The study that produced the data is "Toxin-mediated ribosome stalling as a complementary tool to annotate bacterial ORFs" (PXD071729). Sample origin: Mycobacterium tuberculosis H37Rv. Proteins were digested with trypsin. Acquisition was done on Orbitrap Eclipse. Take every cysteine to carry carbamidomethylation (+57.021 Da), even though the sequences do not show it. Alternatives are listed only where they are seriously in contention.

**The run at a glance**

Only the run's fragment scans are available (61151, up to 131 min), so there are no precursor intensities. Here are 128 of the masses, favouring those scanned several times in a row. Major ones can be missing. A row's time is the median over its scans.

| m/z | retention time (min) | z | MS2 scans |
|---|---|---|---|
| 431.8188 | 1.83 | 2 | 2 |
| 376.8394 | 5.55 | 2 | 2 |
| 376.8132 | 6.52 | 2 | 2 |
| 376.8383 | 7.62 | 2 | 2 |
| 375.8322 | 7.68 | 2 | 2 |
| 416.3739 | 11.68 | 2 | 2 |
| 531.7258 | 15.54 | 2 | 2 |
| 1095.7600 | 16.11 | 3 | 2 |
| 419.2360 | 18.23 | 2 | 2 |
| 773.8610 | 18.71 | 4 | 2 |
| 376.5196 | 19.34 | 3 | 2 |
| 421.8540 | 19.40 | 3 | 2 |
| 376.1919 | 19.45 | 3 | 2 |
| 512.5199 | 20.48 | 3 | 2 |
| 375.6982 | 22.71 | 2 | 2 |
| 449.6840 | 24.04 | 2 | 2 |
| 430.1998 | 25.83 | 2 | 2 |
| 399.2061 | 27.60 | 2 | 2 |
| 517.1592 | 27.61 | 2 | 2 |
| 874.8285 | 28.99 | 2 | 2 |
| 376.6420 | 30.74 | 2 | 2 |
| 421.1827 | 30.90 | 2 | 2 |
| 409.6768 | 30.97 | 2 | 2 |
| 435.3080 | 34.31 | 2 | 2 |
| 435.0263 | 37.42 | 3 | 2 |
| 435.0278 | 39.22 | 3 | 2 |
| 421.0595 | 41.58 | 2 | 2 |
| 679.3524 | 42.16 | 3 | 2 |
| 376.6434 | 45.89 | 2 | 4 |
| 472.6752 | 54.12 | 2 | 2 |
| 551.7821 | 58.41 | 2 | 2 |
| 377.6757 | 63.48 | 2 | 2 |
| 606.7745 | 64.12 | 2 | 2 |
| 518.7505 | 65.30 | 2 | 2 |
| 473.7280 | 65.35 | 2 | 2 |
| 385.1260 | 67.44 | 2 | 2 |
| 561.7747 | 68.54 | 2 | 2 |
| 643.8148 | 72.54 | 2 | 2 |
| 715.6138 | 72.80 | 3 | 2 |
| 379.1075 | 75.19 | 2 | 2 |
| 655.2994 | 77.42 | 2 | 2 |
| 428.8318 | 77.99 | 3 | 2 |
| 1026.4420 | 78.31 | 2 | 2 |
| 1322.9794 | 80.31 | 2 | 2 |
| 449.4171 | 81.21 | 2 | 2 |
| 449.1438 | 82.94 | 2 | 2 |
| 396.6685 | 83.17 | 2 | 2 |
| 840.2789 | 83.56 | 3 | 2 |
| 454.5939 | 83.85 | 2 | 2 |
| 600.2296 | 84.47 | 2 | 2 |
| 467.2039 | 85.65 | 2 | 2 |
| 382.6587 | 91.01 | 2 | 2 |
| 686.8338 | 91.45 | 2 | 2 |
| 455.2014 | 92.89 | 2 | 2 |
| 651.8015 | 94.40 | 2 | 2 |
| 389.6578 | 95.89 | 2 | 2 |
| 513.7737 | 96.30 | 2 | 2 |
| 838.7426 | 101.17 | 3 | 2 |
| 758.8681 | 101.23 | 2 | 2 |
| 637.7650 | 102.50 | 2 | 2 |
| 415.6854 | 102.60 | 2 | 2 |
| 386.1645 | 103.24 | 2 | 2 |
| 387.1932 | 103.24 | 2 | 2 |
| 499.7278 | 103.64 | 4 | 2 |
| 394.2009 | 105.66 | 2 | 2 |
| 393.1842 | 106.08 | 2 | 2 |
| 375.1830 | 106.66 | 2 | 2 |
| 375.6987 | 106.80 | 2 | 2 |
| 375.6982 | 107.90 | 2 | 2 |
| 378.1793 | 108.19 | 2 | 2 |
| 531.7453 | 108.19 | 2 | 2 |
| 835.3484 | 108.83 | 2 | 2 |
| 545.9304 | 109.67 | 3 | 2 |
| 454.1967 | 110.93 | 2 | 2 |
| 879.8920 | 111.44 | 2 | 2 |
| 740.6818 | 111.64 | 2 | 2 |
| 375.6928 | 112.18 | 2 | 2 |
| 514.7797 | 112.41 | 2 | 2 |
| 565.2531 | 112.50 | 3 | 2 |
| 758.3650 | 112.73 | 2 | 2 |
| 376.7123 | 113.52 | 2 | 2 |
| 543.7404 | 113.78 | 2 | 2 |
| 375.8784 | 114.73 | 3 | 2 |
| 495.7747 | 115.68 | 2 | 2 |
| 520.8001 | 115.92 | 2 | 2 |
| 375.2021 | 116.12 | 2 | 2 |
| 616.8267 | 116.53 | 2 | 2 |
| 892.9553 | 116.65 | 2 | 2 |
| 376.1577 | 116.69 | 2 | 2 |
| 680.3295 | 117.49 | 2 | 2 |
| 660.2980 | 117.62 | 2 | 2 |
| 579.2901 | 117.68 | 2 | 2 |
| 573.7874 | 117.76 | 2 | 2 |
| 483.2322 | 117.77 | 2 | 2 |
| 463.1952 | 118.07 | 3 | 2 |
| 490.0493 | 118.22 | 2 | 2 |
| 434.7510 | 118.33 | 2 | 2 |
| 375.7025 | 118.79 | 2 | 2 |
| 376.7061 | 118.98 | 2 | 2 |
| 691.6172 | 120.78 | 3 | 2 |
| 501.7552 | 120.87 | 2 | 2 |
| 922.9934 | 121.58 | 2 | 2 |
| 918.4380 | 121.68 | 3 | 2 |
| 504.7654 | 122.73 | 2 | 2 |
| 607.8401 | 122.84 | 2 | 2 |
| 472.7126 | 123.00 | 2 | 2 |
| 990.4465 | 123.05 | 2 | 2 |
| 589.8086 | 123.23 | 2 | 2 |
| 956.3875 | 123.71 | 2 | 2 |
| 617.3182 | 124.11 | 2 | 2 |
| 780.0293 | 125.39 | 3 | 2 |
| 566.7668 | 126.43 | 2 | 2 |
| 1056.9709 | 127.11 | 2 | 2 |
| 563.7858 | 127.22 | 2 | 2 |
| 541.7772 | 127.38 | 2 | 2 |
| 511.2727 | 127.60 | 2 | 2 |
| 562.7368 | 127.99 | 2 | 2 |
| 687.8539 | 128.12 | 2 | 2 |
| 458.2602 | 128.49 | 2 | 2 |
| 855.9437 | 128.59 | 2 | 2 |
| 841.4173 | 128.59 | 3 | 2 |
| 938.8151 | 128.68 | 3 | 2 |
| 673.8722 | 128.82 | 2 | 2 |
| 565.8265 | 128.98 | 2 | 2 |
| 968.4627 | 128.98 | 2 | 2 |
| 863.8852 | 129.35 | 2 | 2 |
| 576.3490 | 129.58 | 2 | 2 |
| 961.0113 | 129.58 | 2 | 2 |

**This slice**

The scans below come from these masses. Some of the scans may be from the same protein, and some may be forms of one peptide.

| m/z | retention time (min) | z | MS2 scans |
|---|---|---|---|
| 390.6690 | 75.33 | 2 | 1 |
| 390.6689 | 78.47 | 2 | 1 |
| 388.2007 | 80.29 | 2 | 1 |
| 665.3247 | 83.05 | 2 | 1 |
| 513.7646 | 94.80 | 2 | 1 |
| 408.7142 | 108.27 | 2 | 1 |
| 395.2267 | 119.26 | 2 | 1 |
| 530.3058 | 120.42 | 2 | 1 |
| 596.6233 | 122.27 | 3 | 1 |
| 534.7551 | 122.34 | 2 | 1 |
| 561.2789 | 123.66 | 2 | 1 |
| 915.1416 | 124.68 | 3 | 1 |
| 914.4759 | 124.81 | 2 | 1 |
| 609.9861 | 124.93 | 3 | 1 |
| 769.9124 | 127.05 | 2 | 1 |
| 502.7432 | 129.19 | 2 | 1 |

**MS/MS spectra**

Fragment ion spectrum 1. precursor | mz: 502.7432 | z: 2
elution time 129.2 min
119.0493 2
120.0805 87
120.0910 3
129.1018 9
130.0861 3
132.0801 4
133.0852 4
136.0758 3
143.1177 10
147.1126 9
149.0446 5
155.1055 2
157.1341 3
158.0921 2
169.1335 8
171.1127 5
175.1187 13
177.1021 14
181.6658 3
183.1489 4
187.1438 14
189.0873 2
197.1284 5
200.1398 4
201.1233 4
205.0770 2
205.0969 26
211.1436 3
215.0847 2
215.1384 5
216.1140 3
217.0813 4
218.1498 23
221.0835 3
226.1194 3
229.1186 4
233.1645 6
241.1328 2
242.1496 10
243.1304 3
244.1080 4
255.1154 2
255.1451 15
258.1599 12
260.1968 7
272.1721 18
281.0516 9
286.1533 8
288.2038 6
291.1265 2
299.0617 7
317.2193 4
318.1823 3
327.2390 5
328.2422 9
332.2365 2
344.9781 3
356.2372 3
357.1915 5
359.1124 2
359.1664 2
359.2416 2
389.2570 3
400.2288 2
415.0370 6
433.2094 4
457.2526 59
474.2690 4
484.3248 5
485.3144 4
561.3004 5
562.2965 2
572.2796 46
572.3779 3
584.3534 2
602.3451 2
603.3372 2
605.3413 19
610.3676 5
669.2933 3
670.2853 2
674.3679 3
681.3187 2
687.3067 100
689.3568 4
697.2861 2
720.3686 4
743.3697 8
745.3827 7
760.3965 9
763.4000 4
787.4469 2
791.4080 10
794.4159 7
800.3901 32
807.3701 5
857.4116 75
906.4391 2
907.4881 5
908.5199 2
Identified fragments:
* 687.3067 = y6
* 120.0805 = imm(F)
* 857.4116 = y8
* 457.2526 = y4
* 572.2796 = y5
* 800.3901 = y7
* 205.0969 = b2
* 272.1721 = y2
* 255.1451 = y2-NH3
* 177.1021 = a2
* 175.1187 = y1
* 143.1177 = int(GL-CO)
* 171.1127 = int(GL)
* 229.1186 = int(LD)
* 433.2094 = b4
* 201.1233 = int(LD-CO)
* 226.1194 = int(QP)
* 669.2933 = y6-H2O
* 318.1823 = b3
* 158.0921 = y1-NH3
* 400.2288 = y3
* 670.2853 = y6-NH3
First choice: FGLDDGQPR (confidence 99%)

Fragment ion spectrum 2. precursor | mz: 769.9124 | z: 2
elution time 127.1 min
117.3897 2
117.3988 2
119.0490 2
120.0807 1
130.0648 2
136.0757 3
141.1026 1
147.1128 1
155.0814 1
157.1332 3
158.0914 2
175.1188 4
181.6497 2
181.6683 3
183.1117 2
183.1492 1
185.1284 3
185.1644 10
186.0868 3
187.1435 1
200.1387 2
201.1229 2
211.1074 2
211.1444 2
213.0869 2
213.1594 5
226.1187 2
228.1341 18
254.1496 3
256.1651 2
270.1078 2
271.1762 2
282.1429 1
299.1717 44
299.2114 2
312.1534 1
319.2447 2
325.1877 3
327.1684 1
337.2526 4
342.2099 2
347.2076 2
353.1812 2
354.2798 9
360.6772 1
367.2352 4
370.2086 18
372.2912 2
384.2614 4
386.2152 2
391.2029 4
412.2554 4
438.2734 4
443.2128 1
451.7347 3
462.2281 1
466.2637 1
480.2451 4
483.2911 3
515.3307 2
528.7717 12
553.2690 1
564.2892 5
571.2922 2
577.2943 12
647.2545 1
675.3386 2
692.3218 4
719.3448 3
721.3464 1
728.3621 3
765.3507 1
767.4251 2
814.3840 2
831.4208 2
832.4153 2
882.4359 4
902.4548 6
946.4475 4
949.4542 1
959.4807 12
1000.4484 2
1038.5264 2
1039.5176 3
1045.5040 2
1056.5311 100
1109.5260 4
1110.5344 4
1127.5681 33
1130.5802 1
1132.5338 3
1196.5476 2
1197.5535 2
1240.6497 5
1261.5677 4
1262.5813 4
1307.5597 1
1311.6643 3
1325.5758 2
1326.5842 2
Identified fragments:
* 1056.5311 = y10
* 299.1717 = b3
* 1127.5681 = y11
* 228.1341 = b2
* 370.2086 = int(NAIA)
* 577.2943 = y5
* 959.4807 = y9
* 528.7717 = y10²⁺
* 902.4548 = y8
* 1240.6497 = y12
* 564.2892 = y11²⁺
* 384.2614 = a4
* 1110.5344 = y11-NH3
* 692.3218 = y6
* 175.1188 = y1
* 480.2451 = y9²⁺
* 412.2554 = b4
* 186.0868 = int(NA)
* 483.2911 = b5
* 157.1332 = int(AI-CO)
* 451.7347 = y8²⁺
* 185.1284 = int(AI)
* 1038.5264 = y10-H2O
* 211.1074 = b2-NH3
* 211.1444 = int(PI)
* 271.1762 = a3
* 256.1651 = int(AIA)
* 347.2076 = y3
* 226.1187 = int(APG)
* 158.0914 = y1-NH3
* 200.1387 = a2
* 183.1492 = int(PI-CO)
* 466.2637 = b5-NH3
* 155.0814 = int(PG)
* 282.1429 = b3-NH3
First choice: INAIAPGPIDTEATR (confidence 99%)

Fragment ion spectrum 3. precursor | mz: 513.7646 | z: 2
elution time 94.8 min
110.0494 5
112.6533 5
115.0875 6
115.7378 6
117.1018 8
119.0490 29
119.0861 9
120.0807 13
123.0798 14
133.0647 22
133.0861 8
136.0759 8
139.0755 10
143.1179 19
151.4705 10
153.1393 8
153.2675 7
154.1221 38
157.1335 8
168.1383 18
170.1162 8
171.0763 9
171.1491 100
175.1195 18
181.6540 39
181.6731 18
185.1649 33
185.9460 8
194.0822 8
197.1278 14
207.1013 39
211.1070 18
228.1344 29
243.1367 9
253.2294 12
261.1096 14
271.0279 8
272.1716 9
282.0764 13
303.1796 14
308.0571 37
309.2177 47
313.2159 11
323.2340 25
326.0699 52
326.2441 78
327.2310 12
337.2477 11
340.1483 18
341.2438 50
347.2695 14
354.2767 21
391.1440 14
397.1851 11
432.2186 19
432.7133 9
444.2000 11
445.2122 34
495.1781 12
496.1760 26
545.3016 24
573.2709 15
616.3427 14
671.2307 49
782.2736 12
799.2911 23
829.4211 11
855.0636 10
Identified fragments:
* 545.3016 = y5
* 432.2186 = y4
* 175.1195 = y1
* 340.1483 = b3
* 303.1796 = y3
* 616.3427 = y6
* 197.1278 = a2
First choice: [Gln->pyro-Glu]-QIDAALEAGR (confidence 90%)

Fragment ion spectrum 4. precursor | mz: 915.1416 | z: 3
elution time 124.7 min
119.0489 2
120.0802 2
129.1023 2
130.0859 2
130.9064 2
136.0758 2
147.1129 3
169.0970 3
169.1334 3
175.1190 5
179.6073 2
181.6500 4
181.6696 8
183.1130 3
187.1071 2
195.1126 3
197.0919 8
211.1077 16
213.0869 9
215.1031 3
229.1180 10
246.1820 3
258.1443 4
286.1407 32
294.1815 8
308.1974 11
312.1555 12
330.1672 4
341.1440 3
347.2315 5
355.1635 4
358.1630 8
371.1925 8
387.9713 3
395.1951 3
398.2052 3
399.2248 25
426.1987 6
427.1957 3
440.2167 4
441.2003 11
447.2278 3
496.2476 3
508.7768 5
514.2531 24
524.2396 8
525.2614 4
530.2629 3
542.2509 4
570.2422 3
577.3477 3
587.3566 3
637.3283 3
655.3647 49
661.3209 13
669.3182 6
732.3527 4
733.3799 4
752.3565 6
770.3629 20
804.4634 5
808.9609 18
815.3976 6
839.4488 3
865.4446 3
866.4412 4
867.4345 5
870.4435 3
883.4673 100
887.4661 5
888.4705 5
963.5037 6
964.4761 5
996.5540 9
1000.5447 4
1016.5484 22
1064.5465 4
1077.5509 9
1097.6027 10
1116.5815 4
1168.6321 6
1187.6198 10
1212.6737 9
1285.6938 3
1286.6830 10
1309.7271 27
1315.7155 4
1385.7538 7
Identified fragments:
* 655.3647 = y13²⁺
* 1309.7271 = y13
* 1016.5484 = y10
* 808.9609 = y16²⁺
* 211.1077 = b2-H2O
* 312.1555 = int(PDV)
* 441.2003 = int(VEPD)
* 308.1974 = int(PPL)
* 1097.6027 = y11-H2O
* 229.1180 = b2
* 1212.6737 = y12
* 358.1630 = b3
* 294.1815 = int(PPV)
* 669.3182 = b6
* 508.7768 = y10²⁺
* 804.4634 = y8
* 347.2315 = y3
* 330.1672 = a3
* 440.2167 = int(PDGAV)
* 542.2509 = a5
* 570.2422 = b5
* 577.3477 = y5
* 246.1820 = y2
* 341.1440 = int(PDGA)
* 147.1129 = y1
* 129.1023 = y1-H2O
* 130.0859 = y1-NH3
First choice: [Acetyl]-SVEPDVETLDPPLPPVPDGAVMVTVK (confidence 98%)

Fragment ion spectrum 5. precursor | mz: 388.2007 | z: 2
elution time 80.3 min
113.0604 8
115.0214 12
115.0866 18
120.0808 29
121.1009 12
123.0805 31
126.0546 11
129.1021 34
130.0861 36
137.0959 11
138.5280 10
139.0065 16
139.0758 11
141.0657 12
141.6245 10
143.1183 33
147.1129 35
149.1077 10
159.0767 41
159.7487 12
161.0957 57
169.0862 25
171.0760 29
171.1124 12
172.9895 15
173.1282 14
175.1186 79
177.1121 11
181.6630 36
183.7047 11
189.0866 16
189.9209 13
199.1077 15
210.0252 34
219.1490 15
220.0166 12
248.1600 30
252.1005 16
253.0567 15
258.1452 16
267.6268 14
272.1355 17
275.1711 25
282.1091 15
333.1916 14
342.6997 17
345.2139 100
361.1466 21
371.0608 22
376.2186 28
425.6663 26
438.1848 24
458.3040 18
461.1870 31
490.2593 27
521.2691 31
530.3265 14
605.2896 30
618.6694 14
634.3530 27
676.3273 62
Identified fragments:
* 676.3273 = y7
* 130.0861 = y1-NH3
* 147.1129 = y1
* 129.1021 = y1-H2O
* 143.1183 = a2
* 605.2896 = y6
* 376.2186 = y4
* 490.2593 = y5
* 275.1711 = y3
* 258.1452 = a3
* 171.1124 = b2
First choice: VADNTGAK (confidence 99%)

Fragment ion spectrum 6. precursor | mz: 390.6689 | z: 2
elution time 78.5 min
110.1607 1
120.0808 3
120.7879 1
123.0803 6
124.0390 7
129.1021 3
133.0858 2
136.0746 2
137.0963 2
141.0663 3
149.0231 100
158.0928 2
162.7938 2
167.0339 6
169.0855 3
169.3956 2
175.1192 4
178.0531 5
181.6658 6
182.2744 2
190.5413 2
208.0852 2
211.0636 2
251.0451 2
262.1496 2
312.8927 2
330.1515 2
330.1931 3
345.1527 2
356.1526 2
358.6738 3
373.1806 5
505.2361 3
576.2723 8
Identified fragments:
* 576.2723 = y5
* 373.1806 = y3-NH3
* 175.1192 = y1
* 141.0663 = b2-CH4SO
* 505.2361 = y4
* 262.1496 = y2
* 158.0928 = y1-NH3
First choice: GM[Oxidation]ADQSR (confidence 90%)

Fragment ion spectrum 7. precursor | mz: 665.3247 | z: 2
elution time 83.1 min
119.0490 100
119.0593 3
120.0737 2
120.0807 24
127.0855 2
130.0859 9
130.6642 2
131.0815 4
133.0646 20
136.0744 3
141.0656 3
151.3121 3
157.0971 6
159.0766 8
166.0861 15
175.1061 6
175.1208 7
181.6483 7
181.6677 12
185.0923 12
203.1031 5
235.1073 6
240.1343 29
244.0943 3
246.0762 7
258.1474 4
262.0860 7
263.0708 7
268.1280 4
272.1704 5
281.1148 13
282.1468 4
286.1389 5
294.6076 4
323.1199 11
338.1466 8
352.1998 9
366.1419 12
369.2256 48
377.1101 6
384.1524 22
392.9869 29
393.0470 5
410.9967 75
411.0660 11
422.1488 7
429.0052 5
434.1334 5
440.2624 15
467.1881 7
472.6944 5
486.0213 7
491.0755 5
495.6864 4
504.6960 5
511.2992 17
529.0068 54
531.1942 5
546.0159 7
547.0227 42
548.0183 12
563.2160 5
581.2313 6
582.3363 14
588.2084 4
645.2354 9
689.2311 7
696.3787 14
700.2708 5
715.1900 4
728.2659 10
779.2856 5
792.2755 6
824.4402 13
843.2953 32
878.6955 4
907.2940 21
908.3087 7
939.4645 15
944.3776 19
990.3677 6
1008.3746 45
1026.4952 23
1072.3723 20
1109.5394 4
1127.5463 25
Identified fragments:
* 369.2256 = y3
* 240.1343 = int(AAP)
* 1127.5463 = y11
* 1026.4952 = y10
* 511.2992 = y5
* 440.2624 = y4
* 939.4645 = y9
* 696.3787 = y7
* 582.3363 = y6
* 824.4402 = y8
* 185.0923 = b2-H2O
* 352.1998 = y3-NH3
* 175.1208 = y1
* 175.1061 = a2
* 203.1031 = b2
* 286.1389 = b3-H2O
* 272.1704 = y2
* 1109.5394 = y11-H2O
First choice: TTTSDQNAAAPPR (confidence 99%)

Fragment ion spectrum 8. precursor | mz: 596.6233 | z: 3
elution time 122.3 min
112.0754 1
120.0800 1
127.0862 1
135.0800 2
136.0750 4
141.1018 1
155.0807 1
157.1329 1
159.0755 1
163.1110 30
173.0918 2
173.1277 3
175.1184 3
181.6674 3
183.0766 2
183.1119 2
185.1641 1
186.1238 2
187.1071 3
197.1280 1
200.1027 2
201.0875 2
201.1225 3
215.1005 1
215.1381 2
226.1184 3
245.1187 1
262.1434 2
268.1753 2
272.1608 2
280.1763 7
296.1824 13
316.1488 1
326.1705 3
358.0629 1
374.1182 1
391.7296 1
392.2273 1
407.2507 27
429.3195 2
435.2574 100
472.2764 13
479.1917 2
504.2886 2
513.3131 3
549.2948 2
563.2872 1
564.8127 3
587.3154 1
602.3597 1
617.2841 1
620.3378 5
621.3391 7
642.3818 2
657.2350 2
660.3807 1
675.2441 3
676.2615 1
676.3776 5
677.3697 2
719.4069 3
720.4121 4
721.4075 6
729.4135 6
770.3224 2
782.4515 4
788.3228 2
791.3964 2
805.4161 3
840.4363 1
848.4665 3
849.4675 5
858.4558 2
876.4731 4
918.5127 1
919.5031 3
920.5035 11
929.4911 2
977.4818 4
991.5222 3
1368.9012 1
Identified fragments:
* 472.2764 = y4
* 729.4135 = y7
* 675.2441 = b6
* 642.3818 = y6
* 858.4558 = y8
* 262.1434 = y2
* 788.3228 = b7
* 173.0918 = a2
* 929.4911 = y9
* 183.0766 = b2-H2O
* 770.3224 = b7-H2O
* 201.0875 = b2
* 657.2350 = b6-H2O
* 840.4363 = y8-H2O
First choice: EATDEELAAESGIPIDK (confidence 90%)

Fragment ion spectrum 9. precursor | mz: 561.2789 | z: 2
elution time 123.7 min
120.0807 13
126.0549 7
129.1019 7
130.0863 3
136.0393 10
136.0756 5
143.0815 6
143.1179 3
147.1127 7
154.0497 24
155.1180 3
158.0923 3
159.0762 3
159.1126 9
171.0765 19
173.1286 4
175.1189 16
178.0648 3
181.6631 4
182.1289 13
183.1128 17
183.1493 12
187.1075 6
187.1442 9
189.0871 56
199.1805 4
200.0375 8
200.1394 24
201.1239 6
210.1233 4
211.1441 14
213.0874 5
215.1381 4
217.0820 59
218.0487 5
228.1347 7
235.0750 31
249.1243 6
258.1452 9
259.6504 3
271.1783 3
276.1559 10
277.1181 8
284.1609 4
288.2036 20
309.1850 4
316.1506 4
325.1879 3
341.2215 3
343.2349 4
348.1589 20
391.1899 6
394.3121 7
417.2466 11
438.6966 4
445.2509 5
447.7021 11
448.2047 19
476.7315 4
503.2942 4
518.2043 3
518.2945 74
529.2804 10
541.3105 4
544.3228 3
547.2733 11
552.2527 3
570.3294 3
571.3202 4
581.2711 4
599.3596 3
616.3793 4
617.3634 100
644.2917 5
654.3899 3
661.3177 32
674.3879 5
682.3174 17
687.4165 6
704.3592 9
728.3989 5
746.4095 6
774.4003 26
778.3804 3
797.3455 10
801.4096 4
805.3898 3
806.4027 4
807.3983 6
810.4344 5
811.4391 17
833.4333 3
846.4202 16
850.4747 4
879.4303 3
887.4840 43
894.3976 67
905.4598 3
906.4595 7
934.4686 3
Identified fragments:
* 887.4840 = y8
* 661.3177 = y6
* 235.0750 = b2
* 774.4003 = y7
* 348.1589 = b3
* 171.0765 = b2-CH4SO
* 448.2047 = y4
* 547.2733 = y5
* 276.1559 = y2
* 529.2804 = prec-CH4SO²⁺
* 258.1452 = y2-H2O
* 129.1019 = y1-H2O
* 147.1127 = y1
* 644.2917 = y6-NH3
* 284.1609 = b3-CH4SO
* 130.0863 = y1-NH3
First choice: SM[Oxidation]LINVGDEK (confidence 99%)

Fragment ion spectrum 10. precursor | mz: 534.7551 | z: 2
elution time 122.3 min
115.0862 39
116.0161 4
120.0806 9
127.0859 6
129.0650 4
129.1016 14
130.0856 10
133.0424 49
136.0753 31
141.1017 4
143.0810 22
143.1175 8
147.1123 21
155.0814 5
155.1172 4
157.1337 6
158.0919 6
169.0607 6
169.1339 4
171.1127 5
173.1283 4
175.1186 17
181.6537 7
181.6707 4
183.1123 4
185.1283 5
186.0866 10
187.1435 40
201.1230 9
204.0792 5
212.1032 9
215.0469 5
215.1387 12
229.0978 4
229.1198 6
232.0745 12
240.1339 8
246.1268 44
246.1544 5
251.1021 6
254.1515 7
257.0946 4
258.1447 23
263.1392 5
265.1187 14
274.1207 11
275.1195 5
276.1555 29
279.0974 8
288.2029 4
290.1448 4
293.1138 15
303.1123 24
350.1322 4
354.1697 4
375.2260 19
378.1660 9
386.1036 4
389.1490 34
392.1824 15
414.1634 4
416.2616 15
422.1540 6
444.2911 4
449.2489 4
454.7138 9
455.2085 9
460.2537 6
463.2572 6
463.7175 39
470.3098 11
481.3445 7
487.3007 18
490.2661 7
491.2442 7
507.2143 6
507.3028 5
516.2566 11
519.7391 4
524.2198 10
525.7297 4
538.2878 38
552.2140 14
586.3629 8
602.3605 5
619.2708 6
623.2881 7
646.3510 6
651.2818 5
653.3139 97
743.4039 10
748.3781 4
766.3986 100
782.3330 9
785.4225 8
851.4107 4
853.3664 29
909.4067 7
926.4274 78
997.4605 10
Identified fragments:
* 766.3986 = y6
* 653.3139 = y5
* 926.4274 = y7
* 133.0424 = imm(C(cam))
* 246.1268 = int(CL-CO)
* 115.0862 = a2
* 463.7175 = y7²⁺
* 538.2878 = y4
* 389.1490 = int(CLD)
* 136.0753 = imm(Y)
* 276.1555 = y2
* 303.1123 = b3
* 258.1447 = y2-H2O
* 143.0810 = b2
* 147.1123 = y1
* 375.2260 = y3
* 392.1824 = int(LDY)
* 552.2140 = int(CLDY)
* 129.1016 = y1-H2O
* 232.0745 = int(AC)
* 274.1207 = int(CL)
* 997.4605 = y8
* 130.0856 = y1-NH3
* 201.1230 = int(LD-CO)
* 455.2085 = y7-NH3²⁺
* 454.7138 = y7-H2O²⁺
* 378.1660 = int(DYV)
* 279.0974 = int(DY)
* 909.4067 = y7-NH3
* 251.1021 = int(DY-CO)
* 229.1198 = int(LD)
* 263.1392 = int(YV)
* 275.1195 = a3
* 204.0792 = int(AC-CO)
First choice: AACLDYVEK (confidence 99%)

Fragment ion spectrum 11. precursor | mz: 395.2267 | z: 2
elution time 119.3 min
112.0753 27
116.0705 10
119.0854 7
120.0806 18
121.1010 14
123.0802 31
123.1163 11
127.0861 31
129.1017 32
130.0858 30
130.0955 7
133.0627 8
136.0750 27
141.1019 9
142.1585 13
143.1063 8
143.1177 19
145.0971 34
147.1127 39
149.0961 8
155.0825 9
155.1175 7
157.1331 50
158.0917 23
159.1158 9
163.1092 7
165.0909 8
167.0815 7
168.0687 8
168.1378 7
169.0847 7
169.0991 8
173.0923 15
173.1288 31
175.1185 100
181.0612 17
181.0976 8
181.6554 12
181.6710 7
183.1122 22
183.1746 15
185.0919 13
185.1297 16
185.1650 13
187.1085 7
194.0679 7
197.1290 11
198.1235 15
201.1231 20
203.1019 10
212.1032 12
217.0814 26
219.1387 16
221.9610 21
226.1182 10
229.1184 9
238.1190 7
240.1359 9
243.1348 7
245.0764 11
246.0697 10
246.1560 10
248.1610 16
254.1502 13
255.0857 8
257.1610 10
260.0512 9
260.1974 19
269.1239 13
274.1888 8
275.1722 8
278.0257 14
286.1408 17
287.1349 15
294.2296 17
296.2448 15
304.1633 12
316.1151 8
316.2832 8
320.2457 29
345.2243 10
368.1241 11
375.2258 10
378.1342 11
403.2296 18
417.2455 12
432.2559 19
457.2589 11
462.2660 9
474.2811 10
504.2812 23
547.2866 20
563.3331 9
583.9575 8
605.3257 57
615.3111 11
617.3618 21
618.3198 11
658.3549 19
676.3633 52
Identified fragments:
* 175.1185 = y1
* 605.3257 = y5
* 676.3633 = y6
* 157.1331 = a2
* 504.2812 = y4
* 158.0917 = y1-NH3
* 658.3549 = y6-H2O
* 403.2296 = y3
* 185.1297 = b2
* 287.1349 = y2-NH3
* 304.1633 = y2
First choice: LATTVER (confidence 99%)

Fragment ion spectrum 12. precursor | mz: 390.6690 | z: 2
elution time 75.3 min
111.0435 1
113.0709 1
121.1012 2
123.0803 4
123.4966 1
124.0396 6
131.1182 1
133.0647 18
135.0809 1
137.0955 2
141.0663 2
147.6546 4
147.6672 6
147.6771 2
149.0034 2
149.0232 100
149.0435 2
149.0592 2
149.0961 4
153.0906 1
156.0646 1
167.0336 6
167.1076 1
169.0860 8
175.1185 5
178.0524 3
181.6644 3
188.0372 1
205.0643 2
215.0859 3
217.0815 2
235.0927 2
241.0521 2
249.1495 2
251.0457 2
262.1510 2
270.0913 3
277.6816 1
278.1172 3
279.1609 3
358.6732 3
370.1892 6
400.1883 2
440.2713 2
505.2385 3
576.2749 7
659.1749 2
Same precursor as scan 6, but 3 min earlier. The peaks in common include that scan's y1, y2, y4 and y5.
Identified fragments:
* 576.2749 = y5
* 175.1185 = y1
* 505.2385 = y4
* 262.1510 = y2
* 205.0643 = b2
* 141.0663 = b2-CH4SO
First choice: GM[Oxidation]ADQSR (confidence 90%)

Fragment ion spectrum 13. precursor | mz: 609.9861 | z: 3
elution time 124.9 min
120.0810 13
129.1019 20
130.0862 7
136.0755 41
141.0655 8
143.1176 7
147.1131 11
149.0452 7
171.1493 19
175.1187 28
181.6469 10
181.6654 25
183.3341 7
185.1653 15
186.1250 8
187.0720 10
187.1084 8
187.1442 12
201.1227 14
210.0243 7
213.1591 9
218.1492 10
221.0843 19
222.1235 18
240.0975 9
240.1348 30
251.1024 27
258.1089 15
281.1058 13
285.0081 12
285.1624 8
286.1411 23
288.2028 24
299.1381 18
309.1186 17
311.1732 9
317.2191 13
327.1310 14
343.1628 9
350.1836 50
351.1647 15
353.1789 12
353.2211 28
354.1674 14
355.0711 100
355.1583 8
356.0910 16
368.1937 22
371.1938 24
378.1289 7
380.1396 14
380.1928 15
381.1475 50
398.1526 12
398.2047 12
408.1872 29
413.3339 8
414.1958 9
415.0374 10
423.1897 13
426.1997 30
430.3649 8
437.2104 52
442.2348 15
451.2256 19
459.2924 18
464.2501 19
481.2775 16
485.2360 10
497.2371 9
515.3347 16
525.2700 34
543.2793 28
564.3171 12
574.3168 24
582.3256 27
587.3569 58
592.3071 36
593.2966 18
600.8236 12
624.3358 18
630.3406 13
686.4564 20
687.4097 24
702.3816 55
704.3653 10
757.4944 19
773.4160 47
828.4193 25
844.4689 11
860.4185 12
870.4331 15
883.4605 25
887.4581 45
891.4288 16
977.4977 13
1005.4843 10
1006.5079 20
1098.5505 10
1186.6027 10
Identified fragments:
* 587.3569 = y7
* 702.3816 = y8
* 773.4160 = y9
* 887.4581 = y10
* 525.2700 = b6-H2O
* 426.1997 = b5-H2O
* 543.2793 = b6
* 828.4193 = b9
* 286.1411 = int(VAD)
* 129.1019 = y1-H2O
* 459.2924 = y5
* 624.3358 = b7-H2O
* 258.1089 = b3
* 870.4331 = y10-NH3
* 201.1227 = y2-NH3
* 327.1310 = b4-H2O
* 317.2191 = y3
* 147.1131 = y1
* 218.1492 = y2
* 187.0720 = b2
* 1186.6027 = y13
* 1098.5505 = y12-NH3
* 240.0975 = b3-H2O
* 414.1958 = int(ADIN)
* 343.1628 = int(DIN)
* 130.0862 = y1-NH3
First choice: EGASVVVADINADGAAAVAK (confidence 99%)

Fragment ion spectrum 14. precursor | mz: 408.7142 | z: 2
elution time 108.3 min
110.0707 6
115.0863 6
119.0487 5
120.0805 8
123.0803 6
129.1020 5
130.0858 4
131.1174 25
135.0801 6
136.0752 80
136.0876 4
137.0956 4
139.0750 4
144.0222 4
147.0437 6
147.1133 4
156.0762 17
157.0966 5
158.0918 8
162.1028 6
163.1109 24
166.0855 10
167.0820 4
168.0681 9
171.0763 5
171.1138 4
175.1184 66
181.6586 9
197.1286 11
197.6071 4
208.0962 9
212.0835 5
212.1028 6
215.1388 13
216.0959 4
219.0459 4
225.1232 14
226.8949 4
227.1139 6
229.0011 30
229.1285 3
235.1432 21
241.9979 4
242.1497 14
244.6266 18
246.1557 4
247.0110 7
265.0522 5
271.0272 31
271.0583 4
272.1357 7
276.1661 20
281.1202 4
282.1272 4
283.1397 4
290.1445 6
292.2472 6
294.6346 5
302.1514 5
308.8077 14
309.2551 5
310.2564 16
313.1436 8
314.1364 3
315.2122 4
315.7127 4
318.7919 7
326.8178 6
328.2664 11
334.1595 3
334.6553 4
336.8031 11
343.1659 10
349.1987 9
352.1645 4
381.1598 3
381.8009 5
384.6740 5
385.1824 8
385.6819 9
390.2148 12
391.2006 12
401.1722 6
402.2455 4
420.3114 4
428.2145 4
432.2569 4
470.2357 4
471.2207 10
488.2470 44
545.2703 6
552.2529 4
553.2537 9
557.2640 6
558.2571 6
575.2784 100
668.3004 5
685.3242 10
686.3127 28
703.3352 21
Identified fragments:
* 575.2784 = y5
* 175.1184 = y1
* 488.2470 = y4
* 686.3127 = y6-NH3
* 703.3352 = y6
* 244.6266 = y4²⁺
* 242.1497 = b2
* 225.1232 = b2-NH3
* 343.1659 = y6-H2O²⁺
* 685.3242 = y6-H2O
* 471.2207 = y4-NH3
* 158.0918 = y1-NH3
* 272.1357 = y2-H2O
* 290.1445 = y2
* 557.2640 = y5-H2O
* 558.2571 = y5-NH3
* 470.2357 = y4-H2O
* 314.1364 = int(PTD)
First choice: IQSPTDR (confidence 99%)

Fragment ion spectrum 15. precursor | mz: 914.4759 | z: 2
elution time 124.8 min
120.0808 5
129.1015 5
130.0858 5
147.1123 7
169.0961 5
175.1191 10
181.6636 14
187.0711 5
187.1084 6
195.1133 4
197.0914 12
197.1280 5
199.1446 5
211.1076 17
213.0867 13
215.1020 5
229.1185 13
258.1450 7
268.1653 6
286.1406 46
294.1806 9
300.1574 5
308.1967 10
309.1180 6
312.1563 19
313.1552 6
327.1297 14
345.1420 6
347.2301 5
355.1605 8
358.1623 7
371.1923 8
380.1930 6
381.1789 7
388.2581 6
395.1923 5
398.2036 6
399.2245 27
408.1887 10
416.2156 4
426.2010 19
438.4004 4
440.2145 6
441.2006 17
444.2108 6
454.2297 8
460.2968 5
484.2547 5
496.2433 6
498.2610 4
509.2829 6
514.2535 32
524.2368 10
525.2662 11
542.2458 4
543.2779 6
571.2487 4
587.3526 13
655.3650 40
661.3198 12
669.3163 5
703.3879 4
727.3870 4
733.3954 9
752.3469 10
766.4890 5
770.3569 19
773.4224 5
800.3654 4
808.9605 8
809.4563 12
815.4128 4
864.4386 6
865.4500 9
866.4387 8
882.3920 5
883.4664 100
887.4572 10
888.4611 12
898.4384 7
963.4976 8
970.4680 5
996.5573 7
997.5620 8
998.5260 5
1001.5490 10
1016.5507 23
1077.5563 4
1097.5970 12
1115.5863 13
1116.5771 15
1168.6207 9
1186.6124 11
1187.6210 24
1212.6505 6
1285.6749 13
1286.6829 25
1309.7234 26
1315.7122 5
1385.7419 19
Same neutral mass as scan 13, in a different charge state and at about the same time. Recurring here: that scan's b2, b6, y1, y7, y9, y10 and y13.
Identified fragments:
* 426.2010 = b5-H2O
* 327.1297 = b4-H2O
* 1115.5863 = y12
* 587.3526 = y7
* 1285.6749 = y14
* 1186.6124 = y13
* 525.2662 = b6-H2O
* 887.4572 = y10
* 733.3954 = y16-H2O²⁺
* 147.1123 = y1
* 388.2581 = y4
* 444.2108 = b5
* 345.1420 = b4
* 543.2779 = b6
* 130.0858 = y1-NH3
* 773.4224 = y9
* 187.0711 = b2
* 129.1015 = y1-H2O
* 416.2156 = a5
First choice: EGASVVVADINADGAAAVAK (confidence 90%)

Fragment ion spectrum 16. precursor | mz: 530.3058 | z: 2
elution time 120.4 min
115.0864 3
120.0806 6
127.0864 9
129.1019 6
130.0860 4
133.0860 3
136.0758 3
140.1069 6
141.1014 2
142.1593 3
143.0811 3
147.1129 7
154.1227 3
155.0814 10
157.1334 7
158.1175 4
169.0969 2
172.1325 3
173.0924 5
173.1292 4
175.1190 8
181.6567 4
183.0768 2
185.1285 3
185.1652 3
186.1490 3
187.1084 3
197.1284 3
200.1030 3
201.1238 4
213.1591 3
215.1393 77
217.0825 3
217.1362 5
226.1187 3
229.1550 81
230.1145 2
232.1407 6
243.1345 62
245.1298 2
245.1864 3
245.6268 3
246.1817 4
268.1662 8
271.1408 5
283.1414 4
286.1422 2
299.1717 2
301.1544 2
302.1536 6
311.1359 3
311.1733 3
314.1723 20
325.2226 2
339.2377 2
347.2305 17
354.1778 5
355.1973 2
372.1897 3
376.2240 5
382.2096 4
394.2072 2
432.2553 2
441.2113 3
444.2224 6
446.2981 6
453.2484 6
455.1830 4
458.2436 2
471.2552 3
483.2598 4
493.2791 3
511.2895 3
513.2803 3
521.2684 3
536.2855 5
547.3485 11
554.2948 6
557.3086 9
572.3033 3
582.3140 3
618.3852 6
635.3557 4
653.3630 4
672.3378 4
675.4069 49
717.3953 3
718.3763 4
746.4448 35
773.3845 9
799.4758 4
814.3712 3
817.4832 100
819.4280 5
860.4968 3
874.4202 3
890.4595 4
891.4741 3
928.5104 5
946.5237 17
Identified fragments:
* 817.4832 = y9
* 229.1550 = y2-NH3
* 215.1393 = a2
* 243.1345 = b2
* 675.4069 = y7
* 746.4448 = y8
* 314.1723 = b3
* 347.2305 = y3
* 946.5237 = y10
* 547.3485 = y5
* 155.0814 = int(AT-H2O)
* 147.1129 = y1
* 446.2981 = y4
* 618.3852 = y6
* 129.1019 = y1-H2O
* 928.5104 = y10-H2O
* 173.0924 = int(AT)
* 271.1408 = int(AAGA)
* 201.1238 = int(TV)
* 173.1292 = int(TV-CO)
* 246.1817 = y2
* 799.4758 = y9-H2O
* 130.0860 = y1-NH3
* 143.0811 = int(AA)
* 200.1030 = int(AAG)
* 115.0864 = int(AA-CO)
* 301.1544 = int(AGAT)
* 230.1145 = int(GAT)
First choice: LEAAGATVTVK (confidence 99%)

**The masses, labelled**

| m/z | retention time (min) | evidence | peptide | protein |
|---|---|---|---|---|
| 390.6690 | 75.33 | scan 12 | GM[Oxidation]ADQSR | sigB |
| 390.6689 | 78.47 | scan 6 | GM[Oxidation]ADQSR | sigB |
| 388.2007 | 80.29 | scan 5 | VADNTGAK | rplN |
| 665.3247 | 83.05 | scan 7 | TTTSDQNAAAPPR | Conserved protein (I6Y946) |
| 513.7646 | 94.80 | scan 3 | [Gln->pyro-Glu]-QIDAALEAGR | Rv2565 (or a close relative) |
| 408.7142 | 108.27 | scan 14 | IQSPTDR | sdhB |
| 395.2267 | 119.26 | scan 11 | LATTVER | Rv2565 (or a close relative) |
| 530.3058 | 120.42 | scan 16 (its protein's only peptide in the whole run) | LEAAGATVTVK | rplL (rests on one peptide) |
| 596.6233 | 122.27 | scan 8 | EATDEELAAESGIPIDK | sigB |
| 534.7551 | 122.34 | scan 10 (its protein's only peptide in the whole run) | AACLDYVEK | mbtH (rests on one peptide) |
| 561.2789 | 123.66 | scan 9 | SM[Oxidation]LINVGDEK | Rv1703c |
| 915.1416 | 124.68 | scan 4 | [Acetyl]-SVEPDVETLDPPLPPVPDGAVMVTVK | sdhB |
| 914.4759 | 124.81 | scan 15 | EGASVVVADINADGAAAVAK | Rv0769 |
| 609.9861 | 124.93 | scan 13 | EGASVVVADINADGAAAVAK | Rv0769 |
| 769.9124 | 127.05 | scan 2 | INAIAPGPIDTEATR | Rv0769 |
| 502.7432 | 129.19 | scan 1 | FGLDDGQPR | sigB |

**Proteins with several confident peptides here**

- Scans 1, 6, 8 and 12: 3 peptides of RNA polymerase sigma factor SigB (sigB, P9WGI5). These scans cover residues 153-159, 188-204 and 274-282 of its 323 residues.
- Scans 2, 13 and 15: 2 peptides of Uncharacterized oxidoreductase Rv0769 (Rv0769, P9WGQ9). These scans cover residues 27-46 and 178-192 of its 248 residues.
- Scans 3 and 11: 2 peptides of Uncharacterized NTE family protein Rv2565 (Rv2565, P9WIY7). These scans cover residues 36-42 and 559-568 of its 583 residues. Each could also come from a close relative.
- Scans 4 and 14: 2 peptides of succinate dehydrogenase (sdhB, O53371). These scans cover residues 2-27 and 161-167 of its 263 residues.